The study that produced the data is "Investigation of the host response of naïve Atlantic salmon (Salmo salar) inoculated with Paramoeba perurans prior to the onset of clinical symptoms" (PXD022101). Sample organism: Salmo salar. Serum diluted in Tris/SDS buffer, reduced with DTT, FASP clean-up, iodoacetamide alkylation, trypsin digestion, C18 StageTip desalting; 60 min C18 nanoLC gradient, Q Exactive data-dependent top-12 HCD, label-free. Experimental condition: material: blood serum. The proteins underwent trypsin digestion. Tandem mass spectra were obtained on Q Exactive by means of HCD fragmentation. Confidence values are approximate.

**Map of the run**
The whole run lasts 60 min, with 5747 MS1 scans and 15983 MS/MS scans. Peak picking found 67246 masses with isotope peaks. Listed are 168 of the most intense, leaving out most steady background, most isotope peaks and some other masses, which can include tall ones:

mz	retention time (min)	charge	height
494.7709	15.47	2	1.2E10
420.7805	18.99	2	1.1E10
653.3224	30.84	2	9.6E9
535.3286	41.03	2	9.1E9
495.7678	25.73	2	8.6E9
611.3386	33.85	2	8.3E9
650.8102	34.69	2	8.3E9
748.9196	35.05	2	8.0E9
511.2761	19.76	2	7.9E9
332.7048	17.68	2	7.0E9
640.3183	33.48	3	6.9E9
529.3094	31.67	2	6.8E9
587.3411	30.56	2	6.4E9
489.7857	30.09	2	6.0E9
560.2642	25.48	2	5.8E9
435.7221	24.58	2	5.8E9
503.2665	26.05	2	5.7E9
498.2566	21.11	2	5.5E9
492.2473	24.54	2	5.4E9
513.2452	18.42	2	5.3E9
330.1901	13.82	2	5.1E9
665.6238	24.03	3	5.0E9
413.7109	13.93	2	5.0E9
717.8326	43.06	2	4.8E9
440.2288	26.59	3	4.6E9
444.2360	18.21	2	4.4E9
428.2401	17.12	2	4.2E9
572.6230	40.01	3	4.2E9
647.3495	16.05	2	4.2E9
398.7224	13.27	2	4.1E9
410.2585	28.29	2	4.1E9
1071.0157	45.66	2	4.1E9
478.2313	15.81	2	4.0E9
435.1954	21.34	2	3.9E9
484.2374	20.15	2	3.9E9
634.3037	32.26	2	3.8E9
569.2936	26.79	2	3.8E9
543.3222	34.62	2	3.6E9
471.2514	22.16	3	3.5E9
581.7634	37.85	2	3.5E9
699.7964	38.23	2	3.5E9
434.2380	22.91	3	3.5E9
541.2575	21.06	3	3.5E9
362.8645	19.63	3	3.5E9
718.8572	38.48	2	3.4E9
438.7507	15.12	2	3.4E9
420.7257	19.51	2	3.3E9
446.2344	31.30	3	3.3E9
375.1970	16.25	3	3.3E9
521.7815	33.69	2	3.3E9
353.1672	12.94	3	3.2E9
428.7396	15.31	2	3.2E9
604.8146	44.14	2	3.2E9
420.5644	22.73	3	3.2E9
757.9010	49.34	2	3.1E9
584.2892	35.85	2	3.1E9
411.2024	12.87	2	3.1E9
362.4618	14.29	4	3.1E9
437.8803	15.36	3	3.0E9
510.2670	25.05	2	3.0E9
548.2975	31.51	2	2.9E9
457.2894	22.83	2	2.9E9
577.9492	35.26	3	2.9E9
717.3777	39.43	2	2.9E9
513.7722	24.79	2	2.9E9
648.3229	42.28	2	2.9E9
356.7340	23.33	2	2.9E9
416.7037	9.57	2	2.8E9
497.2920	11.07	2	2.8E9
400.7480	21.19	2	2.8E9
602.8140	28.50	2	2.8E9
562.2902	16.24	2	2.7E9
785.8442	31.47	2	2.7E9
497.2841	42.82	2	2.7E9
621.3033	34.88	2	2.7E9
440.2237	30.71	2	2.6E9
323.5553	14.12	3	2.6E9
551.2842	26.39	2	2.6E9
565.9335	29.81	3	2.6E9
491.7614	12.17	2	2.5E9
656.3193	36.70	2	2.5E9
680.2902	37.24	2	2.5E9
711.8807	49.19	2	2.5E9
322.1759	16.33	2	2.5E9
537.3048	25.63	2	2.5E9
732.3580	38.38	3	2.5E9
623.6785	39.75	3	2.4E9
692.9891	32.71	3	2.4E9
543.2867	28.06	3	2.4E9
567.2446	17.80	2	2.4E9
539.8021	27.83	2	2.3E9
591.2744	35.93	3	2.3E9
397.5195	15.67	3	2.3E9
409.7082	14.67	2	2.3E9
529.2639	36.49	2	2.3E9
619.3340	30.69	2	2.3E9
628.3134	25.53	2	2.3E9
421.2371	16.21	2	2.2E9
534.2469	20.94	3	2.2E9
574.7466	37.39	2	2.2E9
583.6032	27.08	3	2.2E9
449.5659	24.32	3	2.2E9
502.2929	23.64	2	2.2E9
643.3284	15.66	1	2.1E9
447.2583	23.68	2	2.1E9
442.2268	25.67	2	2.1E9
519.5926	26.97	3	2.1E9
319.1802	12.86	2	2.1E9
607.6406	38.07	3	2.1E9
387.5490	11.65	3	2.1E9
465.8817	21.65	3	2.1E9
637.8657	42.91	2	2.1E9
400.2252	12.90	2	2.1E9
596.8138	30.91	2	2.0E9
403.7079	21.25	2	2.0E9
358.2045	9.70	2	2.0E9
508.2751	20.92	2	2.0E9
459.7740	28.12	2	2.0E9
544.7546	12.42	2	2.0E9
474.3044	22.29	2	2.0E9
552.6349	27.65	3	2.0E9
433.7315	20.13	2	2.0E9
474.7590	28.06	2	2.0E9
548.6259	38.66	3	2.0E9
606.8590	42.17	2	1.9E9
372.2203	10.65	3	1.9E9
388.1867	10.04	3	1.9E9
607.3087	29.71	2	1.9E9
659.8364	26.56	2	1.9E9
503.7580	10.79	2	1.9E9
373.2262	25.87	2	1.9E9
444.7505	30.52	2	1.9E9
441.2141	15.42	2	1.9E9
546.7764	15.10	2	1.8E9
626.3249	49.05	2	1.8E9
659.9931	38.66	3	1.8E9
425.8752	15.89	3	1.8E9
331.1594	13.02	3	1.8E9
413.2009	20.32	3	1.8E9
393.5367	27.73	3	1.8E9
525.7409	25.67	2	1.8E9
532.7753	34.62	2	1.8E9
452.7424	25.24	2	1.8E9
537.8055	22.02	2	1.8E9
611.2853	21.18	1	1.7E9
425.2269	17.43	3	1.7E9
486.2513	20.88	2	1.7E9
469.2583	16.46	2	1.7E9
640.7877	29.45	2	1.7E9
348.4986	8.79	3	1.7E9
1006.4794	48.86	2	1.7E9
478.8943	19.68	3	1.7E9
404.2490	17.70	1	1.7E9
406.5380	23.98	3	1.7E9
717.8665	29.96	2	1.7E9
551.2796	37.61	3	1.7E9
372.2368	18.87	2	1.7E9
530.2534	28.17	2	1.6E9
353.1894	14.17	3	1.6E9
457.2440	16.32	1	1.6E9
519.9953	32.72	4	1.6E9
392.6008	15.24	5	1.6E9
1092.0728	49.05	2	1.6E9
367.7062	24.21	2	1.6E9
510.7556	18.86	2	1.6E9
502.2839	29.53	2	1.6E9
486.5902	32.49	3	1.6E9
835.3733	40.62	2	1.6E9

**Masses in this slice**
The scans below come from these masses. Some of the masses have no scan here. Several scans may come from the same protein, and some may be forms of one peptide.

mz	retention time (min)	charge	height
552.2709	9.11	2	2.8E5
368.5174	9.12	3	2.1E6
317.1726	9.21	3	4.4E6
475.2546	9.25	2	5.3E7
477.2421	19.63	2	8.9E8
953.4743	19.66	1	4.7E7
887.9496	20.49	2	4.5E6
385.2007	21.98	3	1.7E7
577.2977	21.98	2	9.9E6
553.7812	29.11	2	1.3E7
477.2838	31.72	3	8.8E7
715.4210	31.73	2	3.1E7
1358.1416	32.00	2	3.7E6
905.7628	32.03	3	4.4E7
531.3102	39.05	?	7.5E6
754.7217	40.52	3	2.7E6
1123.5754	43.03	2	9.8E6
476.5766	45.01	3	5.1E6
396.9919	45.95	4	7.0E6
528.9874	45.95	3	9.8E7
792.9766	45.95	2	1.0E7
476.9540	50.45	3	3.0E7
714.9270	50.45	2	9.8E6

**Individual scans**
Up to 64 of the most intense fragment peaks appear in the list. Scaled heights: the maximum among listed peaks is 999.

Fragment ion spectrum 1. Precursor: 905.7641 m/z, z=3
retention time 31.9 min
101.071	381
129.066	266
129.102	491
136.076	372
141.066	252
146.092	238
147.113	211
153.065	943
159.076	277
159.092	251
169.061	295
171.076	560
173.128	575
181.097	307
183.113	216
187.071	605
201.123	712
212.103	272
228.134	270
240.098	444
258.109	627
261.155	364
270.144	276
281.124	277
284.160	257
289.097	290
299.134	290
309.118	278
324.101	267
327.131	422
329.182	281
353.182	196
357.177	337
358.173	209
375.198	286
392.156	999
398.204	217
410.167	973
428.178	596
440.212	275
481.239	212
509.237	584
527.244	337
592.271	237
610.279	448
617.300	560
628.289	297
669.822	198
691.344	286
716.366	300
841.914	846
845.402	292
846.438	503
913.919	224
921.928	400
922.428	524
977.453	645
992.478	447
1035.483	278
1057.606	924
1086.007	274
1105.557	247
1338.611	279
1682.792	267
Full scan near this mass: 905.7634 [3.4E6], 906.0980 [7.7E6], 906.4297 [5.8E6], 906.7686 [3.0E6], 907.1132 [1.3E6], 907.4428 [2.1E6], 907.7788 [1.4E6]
Possible identities: {"EGASTVTVQC[Carbamidomethyl]PSGAQHLFEVNQNNK": "99%"}
Annotation:
841.91  y15^2
977.45  y17-17^2
258.11  b3
187.07  b2
428.18  b5-18
617.30  y5
922.43  y16^2 M+1
129.10  y1-18
992.48  y8
240.10  b3-18
327.13  b4-18
921.93  y16^2
101.07  imm. Q
261.16  y2
527.24  b6-18
716.37  y6
628.29  b7-18
169.06  b2-18
845.40  y7
375.20  y3
329.18  int TVQ
1035.48  y18^2
159.08  a2
1086.01  y19^2
1682.79  y15
1105.56  y9
147.11  y1
358.17  y3-17

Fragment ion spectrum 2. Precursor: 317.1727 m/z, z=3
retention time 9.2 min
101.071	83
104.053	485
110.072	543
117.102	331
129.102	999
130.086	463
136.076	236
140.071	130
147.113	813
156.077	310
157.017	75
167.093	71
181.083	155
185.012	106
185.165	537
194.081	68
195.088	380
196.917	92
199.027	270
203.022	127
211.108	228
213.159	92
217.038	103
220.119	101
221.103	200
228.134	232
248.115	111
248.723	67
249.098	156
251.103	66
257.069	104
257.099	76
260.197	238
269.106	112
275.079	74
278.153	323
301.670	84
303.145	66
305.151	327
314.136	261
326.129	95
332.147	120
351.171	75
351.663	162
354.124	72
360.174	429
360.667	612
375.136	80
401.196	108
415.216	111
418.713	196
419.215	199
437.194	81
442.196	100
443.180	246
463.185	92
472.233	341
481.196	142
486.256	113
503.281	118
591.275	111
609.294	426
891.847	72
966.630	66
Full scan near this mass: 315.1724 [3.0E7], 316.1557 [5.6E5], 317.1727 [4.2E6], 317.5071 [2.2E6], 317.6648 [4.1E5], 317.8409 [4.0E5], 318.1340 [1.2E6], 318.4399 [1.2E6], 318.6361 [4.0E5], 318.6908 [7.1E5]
Possible identities: {"IVQHGHMK": "99%"}
Annotation:
129.10  y1-18
147.11  y1
360.67  y6-17^2
110.07  imm. H
185.17  a2
104.05  imm. M
130.09  y1-17
609.29  y5
472.23  y4
305.15  y5^2
278.15  y2
419.22  y7^2 M+1
418.71  y7^2
332.15  int HGH
415.22  y3
326.13  int GHM
463.19  int HGHM
213.16  b2
101.07  imm. Q

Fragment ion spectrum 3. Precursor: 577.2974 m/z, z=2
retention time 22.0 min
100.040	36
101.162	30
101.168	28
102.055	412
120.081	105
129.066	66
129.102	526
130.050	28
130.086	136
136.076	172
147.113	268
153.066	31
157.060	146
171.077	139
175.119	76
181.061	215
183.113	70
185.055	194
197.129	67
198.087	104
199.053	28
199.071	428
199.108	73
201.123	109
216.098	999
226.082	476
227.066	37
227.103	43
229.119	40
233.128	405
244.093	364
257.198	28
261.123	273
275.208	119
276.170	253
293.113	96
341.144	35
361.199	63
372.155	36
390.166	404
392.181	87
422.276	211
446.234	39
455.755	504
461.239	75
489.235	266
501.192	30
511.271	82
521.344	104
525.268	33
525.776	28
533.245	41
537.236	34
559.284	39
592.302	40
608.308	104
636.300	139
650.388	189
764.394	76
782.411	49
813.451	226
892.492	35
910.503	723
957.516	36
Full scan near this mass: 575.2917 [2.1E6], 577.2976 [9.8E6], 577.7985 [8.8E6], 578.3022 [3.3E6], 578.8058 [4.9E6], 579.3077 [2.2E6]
Possible identities: {"NEPYEVFKK": "99%"}
Annotation:
216.10  a2
910.50  y7
129.10  y1-18
455.76  y7^2
226.08  b2-18
102.06  imm. E
233.13  int PY-28
390.17  int EPY
244.09  b2
261.12  int PY
147.11  y1
489.24  int PYEV
276.17  int FK
813.45  y6
422.28  y3
650.39  y5
136.08  imm. Y
636.30  int PYEVF
130.09  y1-17
275.21  y2
201.12  int EV-28
120.08  imm. F
521.34  y4
293.11  int YE
392.18  int YEV
511.27  y8-18^2
764.39  int PYEVFK
199.11  int EP-28
227.10  int EP
229.12  int EV
227.07  b2-17
372.16  int EPY-18
892.49  y7-18
341.14  b3
257.20  y2-18

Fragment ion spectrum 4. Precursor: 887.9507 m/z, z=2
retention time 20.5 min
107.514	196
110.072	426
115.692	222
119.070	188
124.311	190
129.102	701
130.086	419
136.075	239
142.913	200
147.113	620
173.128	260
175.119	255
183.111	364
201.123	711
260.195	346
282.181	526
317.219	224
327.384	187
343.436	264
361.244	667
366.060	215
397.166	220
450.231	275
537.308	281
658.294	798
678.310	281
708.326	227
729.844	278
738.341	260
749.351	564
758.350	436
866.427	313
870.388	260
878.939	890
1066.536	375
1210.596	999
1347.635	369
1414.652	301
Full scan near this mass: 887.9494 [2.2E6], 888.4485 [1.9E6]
Possible identities: {"VTVQHGSPATEGEVTLK + a sodium ion in place of a proton (+21.982 Da) (site open)": "90%"}
Annotation:
1210.60  y12
878.94  precursor-18^2
658.29  b13^2
201.12  b2
129.10  y1-18
361.24  y3
147.11  y1
749.35  b15-18^2
282.18  b3-18
758.35  b15^2
110.07  imm. H
130.09  y1-17
1066.54  y10
1347.64  y13
183.11  b2-18
260.20  y2
1414.65  b14
729.84  y14-17^2
173.13  a2

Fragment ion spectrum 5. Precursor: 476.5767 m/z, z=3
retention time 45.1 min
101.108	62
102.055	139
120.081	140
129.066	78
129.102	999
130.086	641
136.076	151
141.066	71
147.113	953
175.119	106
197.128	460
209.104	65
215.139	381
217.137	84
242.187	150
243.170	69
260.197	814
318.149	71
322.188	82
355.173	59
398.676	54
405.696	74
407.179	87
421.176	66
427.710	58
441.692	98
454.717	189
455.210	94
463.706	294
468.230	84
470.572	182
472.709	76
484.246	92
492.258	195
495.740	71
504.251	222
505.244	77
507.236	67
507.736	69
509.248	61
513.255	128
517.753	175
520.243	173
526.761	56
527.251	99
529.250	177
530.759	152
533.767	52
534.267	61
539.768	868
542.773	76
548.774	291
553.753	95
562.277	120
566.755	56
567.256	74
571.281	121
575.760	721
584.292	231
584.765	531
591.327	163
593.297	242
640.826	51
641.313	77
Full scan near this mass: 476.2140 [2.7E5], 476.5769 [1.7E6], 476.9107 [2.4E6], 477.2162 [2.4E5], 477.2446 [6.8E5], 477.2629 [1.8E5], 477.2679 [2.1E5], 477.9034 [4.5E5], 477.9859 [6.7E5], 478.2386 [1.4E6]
Possible identities: {"ELTTNMIIVDLK with a calcium ion in place of two protons (+37.947 Da); the site is not settled": "20%", "ELTTNMILVDLK, carrying a calcium ion in place of two protons (+37.947 Da) at an undetermined site": "20%"}
Annotation for the first candidate:
129.10  y1-18
147.11  y1
260.20  y2
130.09  y1-17
215.14  a2
593.30  y10^2
584.29  y10-18^2
470.57  precursor-18^3
242.19  y2-18
102.06  a1
542.77  y9^2
243.17  y2-17
101.11  imm. K
534.27  y9-18^2 M+1
533.77  y9-18^2

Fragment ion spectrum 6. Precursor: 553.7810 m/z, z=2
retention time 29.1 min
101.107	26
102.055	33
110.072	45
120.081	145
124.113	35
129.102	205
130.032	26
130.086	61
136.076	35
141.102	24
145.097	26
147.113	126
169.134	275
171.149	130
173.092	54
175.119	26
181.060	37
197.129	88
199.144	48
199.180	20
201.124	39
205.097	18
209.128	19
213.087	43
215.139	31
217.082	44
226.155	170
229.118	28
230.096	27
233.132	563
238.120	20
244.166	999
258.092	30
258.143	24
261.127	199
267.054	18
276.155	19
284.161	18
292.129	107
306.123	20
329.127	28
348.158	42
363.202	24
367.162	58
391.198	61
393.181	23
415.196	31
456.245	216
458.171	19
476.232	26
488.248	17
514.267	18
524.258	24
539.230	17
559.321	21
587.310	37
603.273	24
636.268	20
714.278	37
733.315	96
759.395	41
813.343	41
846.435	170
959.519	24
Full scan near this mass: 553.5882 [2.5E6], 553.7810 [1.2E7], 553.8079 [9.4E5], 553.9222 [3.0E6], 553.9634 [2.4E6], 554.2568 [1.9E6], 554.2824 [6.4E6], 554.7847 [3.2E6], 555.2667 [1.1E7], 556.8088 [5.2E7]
Possible identities: {"M[Oxidation]LSGFVPDPK": "99%"}
Annotation:
244.17  y2
233.13  a2
456.25  y4
129.10  y1-18
261.13  b2
226.16  y2-18
846.44  y8
120.08  imm. F
147.11  y1
292.13  int SGF
197.13  b2-64
130.09  y1-17
391.20  int SGFV
213.09  int PD
348.16  b3
201.12  int LS
101.11  imm. K
258.14  int LSG
959.52  y9
284.16  b3-64
205.10  int GF
488.25  b5-64

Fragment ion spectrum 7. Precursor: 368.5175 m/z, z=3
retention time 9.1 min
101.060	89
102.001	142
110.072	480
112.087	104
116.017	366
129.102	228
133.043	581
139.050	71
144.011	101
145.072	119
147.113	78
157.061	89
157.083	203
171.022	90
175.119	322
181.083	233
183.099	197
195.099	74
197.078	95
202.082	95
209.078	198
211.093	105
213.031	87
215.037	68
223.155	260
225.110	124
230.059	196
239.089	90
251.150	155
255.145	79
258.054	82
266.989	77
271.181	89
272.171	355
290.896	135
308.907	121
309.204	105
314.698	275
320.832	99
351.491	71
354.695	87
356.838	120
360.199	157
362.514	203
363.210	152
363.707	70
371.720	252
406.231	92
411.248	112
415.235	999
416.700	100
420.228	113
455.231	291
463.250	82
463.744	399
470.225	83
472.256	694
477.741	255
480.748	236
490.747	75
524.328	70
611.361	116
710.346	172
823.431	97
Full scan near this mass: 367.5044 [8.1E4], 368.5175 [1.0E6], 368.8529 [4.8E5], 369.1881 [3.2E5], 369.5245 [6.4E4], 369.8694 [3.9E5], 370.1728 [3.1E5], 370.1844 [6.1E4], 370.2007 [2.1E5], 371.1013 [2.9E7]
Possible identities: {"C[Carbamidomethyl]NSNSLRPR": "99%"}
Annotation:
415.24  y7^2
472.26  y8^2
133.04  a1
463.74  y8-17^2
272.17  y2
175.12  y1
314.70  y5^2
371.72  y6^2
362.51  precursor-18^3
363.21  y6-17^2
611.36  y5-17
411.25  y3-17
112.09  imm. R-17
202.08  int NS
406.23  y7-18^2
271.18  y4^2
463.25  y8-18^2
258.05  b2-17
255.15  y2-17
524.33  y4-17

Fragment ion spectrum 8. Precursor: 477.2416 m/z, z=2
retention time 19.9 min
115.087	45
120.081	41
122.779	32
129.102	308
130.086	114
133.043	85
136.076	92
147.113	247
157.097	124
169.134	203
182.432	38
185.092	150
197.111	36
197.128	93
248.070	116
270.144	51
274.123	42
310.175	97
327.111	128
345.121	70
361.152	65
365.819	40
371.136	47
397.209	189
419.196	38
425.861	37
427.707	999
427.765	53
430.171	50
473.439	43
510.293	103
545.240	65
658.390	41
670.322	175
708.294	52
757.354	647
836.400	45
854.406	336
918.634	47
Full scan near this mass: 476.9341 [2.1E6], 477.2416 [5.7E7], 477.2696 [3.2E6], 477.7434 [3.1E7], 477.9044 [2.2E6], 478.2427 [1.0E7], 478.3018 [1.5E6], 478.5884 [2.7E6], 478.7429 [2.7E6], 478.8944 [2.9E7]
Possible identities: {"VPSC[Carbamidomethyl]LSYK": "99%"}
Annotation:
427.71  y7^2
757.35  y6
854.41  y7
129.10  y1-18
147.11  y1
169.13  a2
397.21  y3
670.32  y5
185.09  int PS
327.11  int PSC[Carbamidomethyl]-18
157.10  int PS-28
248.07  int SC[Carbamidomethyl]
130.09  y1-17
510.29  y4
310.18  y2
197.13  b2
136.08  imm. Y
133.04  imm. C(cam)
345.12  int PSC[Carbamidomethyl]
361.15  int SC[Carbamidomethyl]L
545.24  int PSC[Carbamidomethyl]LS
836.40  y7-18
274.12  int C[Carbamidomethyl]L
419.20  y7-17^2

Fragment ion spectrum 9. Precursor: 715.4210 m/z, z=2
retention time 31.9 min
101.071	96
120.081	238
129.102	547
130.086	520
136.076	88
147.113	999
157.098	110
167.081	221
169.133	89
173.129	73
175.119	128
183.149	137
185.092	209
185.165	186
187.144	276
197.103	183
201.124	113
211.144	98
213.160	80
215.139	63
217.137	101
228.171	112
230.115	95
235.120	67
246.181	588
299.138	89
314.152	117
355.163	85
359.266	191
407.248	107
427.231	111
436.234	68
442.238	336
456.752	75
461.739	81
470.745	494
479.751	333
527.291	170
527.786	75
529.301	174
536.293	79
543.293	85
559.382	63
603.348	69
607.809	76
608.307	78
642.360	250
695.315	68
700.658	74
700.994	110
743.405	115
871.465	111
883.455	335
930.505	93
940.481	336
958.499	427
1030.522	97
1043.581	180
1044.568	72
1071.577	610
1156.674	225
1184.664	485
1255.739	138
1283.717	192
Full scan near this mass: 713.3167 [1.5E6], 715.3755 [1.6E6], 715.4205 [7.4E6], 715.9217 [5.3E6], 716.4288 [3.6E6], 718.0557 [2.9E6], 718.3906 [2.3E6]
Possible identities: {"GRIDTVTQSLLVK": "99%"}
Annotation:
147.11  y1
1071.58  b10
246.18  y2
129.10  y1-18
130.09  y1-17
470.75  b9-18^2
1184.66  b11
958.50  b9
442.24  b4
940.48  b9-18
479.75  b9^2
642.36  b6
1156.67  a11
1283.72  b12
359.27  y3
185.17  int LV-28
197.10  b2-17
1043.58  a10
527.29  b10-18^2
1255.74  a12
743.41  b7
201.12  int TV
228.17  y2-18
427.23  b8-18^2
871.47  b8
101.07  imm. Q
230.12  int TQ
930.51  a9
543.29  b5
213.16  int LV
536.29  b10^2
527.79  b10-17^2
173.13  int TV-28
436.23  b8^2
559.38  y5

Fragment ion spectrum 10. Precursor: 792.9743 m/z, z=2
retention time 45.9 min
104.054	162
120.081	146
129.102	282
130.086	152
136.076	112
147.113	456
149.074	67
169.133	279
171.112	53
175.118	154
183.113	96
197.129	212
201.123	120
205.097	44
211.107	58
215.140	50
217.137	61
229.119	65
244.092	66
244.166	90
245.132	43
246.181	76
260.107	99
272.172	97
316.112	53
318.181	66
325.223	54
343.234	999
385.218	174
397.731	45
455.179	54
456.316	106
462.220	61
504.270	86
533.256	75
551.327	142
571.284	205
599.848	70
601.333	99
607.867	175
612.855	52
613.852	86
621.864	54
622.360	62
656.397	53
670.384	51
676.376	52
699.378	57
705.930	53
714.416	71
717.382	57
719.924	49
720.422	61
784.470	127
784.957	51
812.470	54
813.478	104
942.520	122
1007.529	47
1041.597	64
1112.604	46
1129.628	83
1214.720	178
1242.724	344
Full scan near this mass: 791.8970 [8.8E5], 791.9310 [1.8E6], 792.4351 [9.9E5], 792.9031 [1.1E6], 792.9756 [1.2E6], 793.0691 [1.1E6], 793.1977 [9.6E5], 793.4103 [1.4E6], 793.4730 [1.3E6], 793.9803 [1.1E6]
Possible identities: {"RLDADKIFGLLPVK": "99%"}
Annotation:
343.23  y3
147.11  y1
1242.72  b11
129.10  y1-18
169.13  int PV-28
197.13  int PV
571.28  b5
1214.72  a11
385.22  b3
130.09  y1-17
120.08  imm. F
784.47  precursor-17^2
201.12  int LD-28
456.32  y4
1129.63  b10
246.18  y2
318.18  int IFG
229.12  int LD
622.36  b11^2 M+1
720.42  b13^2 M+1
699.38  b6
621.86  b11^2
812.47  b7
325.22  y3-18
171.11  int GL
612.86  b11-18^2
670.38  b12^2
719.92  b13^2
1112.60  b10-17
397.73  b7-18^2
205.10  int FG

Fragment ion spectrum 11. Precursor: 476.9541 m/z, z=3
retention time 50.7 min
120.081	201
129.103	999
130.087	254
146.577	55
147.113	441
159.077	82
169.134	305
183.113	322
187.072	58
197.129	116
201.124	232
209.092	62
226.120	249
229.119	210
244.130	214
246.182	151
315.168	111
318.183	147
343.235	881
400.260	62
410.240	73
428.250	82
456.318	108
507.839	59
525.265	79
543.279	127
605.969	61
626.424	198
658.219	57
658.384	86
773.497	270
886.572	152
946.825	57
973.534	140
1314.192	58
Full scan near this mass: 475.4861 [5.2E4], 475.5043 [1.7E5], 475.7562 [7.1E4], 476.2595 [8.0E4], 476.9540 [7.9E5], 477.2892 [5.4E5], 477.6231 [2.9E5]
Compared with scan 10, this peptide measures about 156.09 Da lighter. Shared peaks include that scan's y1, y2, y3 and y4. Shifted by that mass: that scan's b3 to 229.12 (b2 here), b6 to 543.28 (b5 here), b10 to 973.53 (b9 here).
Possible identities: {"LDADKIFGLLPVK": "99%"}
Annotation:
129.10  y1-18
343.24  y3
147.11  y1
169.13  int PV-28
773.50  y7
130.09  y1-17
201.12  a2
244.13  int DK
229.12  b2
120.08  imm. F
626.42  y6
886.57  y8
246.18  y2
318.18  int IFG
973.53  b9
543.28  b5
197.13  int PV
315.17  int ADK
456.32  y4
658.38  y12^2
428.25  int ADKI
159.08  int DA-28
525.27  b5-18
507.84  y9^2
187.07  int DA

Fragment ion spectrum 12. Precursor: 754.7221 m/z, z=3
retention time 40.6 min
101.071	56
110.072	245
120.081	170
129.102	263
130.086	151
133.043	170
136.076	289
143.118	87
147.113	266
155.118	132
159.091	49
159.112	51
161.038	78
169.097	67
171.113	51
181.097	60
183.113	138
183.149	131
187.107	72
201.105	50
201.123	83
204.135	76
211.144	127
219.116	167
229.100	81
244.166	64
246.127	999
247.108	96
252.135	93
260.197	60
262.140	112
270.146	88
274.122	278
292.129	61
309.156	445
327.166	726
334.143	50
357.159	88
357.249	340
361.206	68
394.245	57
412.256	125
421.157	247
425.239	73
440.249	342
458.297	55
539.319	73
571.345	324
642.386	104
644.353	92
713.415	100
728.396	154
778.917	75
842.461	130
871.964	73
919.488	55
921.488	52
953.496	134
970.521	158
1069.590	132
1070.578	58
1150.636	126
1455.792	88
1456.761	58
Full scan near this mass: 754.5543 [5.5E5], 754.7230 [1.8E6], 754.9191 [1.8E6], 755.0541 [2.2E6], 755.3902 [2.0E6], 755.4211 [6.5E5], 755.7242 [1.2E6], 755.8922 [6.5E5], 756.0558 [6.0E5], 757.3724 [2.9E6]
Possible identities: {"C[Carbamidomethyl]IM[Oxidation]VSVTPAHSLDYTLTPLK": "99%"}
Annotation:
246.13  a2
357.25  y3
136.08  imm. Y
274.12  b2
147.11  y1
129.10  y1-18
421.16  b3
110.07  imm. H
133.04  a1
728.40  y13^2
130.09  y1-17
1150.64  y10
252.14  int TPA-18
644.35  y11^2
357.16  b3-64
270.15  int TPA
1455.79  y13
778.92  y14^2
871.96  y16^2
260.20  y2
458.30  y4
334.14  int M[Oxidation]VS

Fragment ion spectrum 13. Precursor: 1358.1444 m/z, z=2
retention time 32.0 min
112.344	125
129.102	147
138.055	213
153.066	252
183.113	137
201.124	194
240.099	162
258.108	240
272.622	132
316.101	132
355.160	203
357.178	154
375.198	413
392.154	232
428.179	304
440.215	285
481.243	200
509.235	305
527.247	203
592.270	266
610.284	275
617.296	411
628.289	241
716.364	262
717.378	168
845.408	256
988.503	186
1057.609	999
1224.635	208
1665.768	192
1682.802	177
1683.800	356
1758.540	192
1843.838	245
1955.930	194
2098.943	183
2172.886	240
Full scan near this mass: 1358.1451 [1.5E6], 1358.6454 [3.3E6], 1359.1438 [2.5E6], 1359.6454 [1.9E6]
Same neutral mass as scan 1, at another charge and at about the same time. The peaks in common include scan 1's b3, y3, y5, y6, y7 and y15.
Possible identities: {"EGASTVTVQC[Carbamidomethyl]PSGAQHLFEVNQNNK": "90%"}
Annotation:
375.20  y3
617.30  y5
1683.80  y15 M+1
428.18  b5-18
716.36  y6
845.41  y7
628.29  b7-18
258.11  b3
527.25  b6-18
1665.77  y15-17
1682.80  y15
240.10  b3-18
129.10  y1-18

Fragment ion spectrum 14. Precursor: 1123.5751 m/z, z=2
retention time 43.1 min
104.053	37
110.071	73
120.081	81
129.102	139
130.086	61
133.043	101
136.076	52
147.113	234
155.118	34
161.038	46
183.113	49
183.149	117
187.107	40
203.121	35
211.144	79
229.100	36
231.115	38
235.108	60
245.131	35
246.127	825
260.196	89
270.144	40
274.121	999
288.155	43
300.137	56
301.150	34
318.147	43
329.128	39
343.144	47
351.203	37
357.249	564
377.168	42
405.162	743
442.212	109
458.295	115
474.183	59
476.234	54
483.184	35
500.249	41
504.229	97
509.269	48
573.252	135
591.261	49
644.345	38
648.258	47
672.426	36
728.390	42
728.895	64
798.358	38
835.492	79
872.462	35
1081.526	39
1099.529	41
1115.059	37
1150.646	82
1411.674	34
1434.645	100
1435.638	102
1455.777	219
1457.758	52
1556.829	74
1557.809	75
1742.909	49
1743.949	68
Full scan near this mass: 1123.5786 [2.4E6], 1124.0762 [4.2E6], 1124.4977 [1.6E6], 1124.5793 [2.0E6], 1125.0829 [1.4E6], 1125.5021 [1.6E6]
Compared with scan 12, this peptide measures about 16.01 Da lighter. Recurring here: scan 12's y1, y2, y3, y4, y10, y11^2, y13 and y13^2.
Possible identities: {"C[Carbamidomethyl]IMVSVTPAHSLDYTLTPLK": "99%"}
Annotation:
274.12  b2
246.13  a2
405.16  b3
357.25  y3
147.11  y1
1455.78  y13
129.10  y1-18
573.25  b5-18
183.15  int PL-28
458.30  y4
133.04  a1
504.23  b4
260.20  y2
1150.65  y10
835.49  y7
211.14  int PL
1556.83  y14
110.07  imm. H
728.90  y13^2 M+1
130.09  y1-17
300.14  int MVS-18
476.23  a4
136.08  imm. Y
591.26  b5
288.16  int SVT
318.15  int MVS
377.17  a3
728.39  y13^2
187.11  int VS
270.14  int TPA
644.35  y11^2
231.12  int MV
1115.06  precursor-17^2
104.05  imm. M
672.43  y6
203.12  int MV-28
245.13  int IM
1411.67  b13

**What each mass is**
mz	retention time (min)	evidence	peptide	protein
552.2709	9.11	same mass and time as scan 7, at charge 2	C[Carbamidomethyl]NSNSLRPR	Alpha-2-macroglobulin (A0A1S3NRT6)
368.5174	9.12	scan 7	C[Carbamidomethyl]NSNSLRPR	Alpha-2-macroglobulin (A0A1S3NRT6)
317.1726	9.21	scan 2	IVQHGHMK	Alpha-2-macroglobulin (A0A1S3NRT6)
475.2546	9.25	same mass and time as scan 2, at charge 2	IVQHGHMK	Alpha-2-macroglobulin (A0A1S3NRT6)
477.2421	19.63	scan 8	VPSC[Carbamidomethyl]LSYK	Alpha-2-macroglobulin (A0A1S3NRT6)
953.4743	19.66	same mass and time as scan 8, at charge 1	VPSC[Carbamidomethyl]LSYK	Alpha-2-macroglobulin (A0A1S3NRT6)
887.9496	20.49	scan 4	VTVQHGSPATEGEVTLK plus a sodium ion in place of a proton (+21.982 Da), site not determined	Alpha-2-macroglobulin (A0A1S3NRT6)
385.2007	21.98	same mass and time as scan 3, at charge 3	NEPYEVFKK	Alpha-2-macroglobulin (A0A1S3NRT6)
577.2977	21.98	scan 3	NEPYEVFKK	Alpha-2-macroglobulin (A0A1S3NRT6)
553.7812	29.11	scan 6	M[Oxidation]LSGFVPDPK	Alpha-2-macroglobulin (A0A1S3NRT6)
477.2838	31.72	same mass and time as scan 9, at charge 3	GRIDTVTQSLLVK	Alpha-2-macroglobulin (A0A1S3NRT6)
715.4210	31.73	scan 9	GRIDTVTQSLLVK	Alpha-2-macroglobulin (A0A1S3NRT6)
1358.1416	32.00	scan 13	EGASTVTVQC[Carbamidomethyl]PSGAQHLFEVNQNNK	Alpha-2-macroglobulin (A0A1S3NRT6)
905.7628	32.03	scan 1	EGASTVTVQC[Carbamidomethyl]PSGAQHLFEVNQNNK	Alpha-2-macroglobulin (A0A1S3NRT6)
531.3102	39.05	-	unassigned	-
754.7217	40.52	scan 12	C[Carbamidomethyl]IM[Oxidation]VSVTPAHSLDYTLTPLK	Alpha-2-macroglobulin (A0A1S3NRT6)
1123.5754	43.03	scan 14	C[Carbamidomethyl]IMVSVTPAHSLDYTLTPLK	Alpha-2-macroglobulin (A0A1S3NRT6)
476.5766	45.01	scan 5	ELTTNMIIVDLK and a calcium ion in place of two protons (+37.947 Da), position not fixed by the fragments (only a guess)	Alpha-2-macroglobulin (A0A1S3NRT6), if the peptide is right
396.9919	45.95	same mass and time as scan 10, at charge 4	RLDADKIFGLLPVK	Alpha-2-macroglobulin (A0A1S3NRT6)
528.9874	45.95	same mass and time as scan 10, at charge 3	RLDADKIFGLLPVK	Alpha-2-macroglobulin (A0A1S3NRT6)
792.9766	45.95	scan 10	RLDADKIFGLLPVK	Alpha-2-macroglobulin (A0A1S3NRT6)
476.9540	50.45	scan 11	LDADKIFGLLPVK	Alpha-2-macroglobulin (A0A1S3NRT6)
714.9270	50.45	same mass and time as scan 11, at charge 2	LDADKIFGLLPVK	Alpha-2-macroglobulin (A0A1S3NRT6)

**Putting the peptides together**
- Scans 1, 2, 3, 4, 6, 7, 8, 9, 10, 11, 12, 13 and 14: 11 peptides of Alpha-2-macroglobulin (LOC106580921, A0A1S3NRT6). These scans cover residues 519-543, 628-641, 676-684, 697-704, 836-855, 909-921, 1266-1290, 1344-1352 and 1377-1386 of its 1461 residues. Scan 5 may belong here too.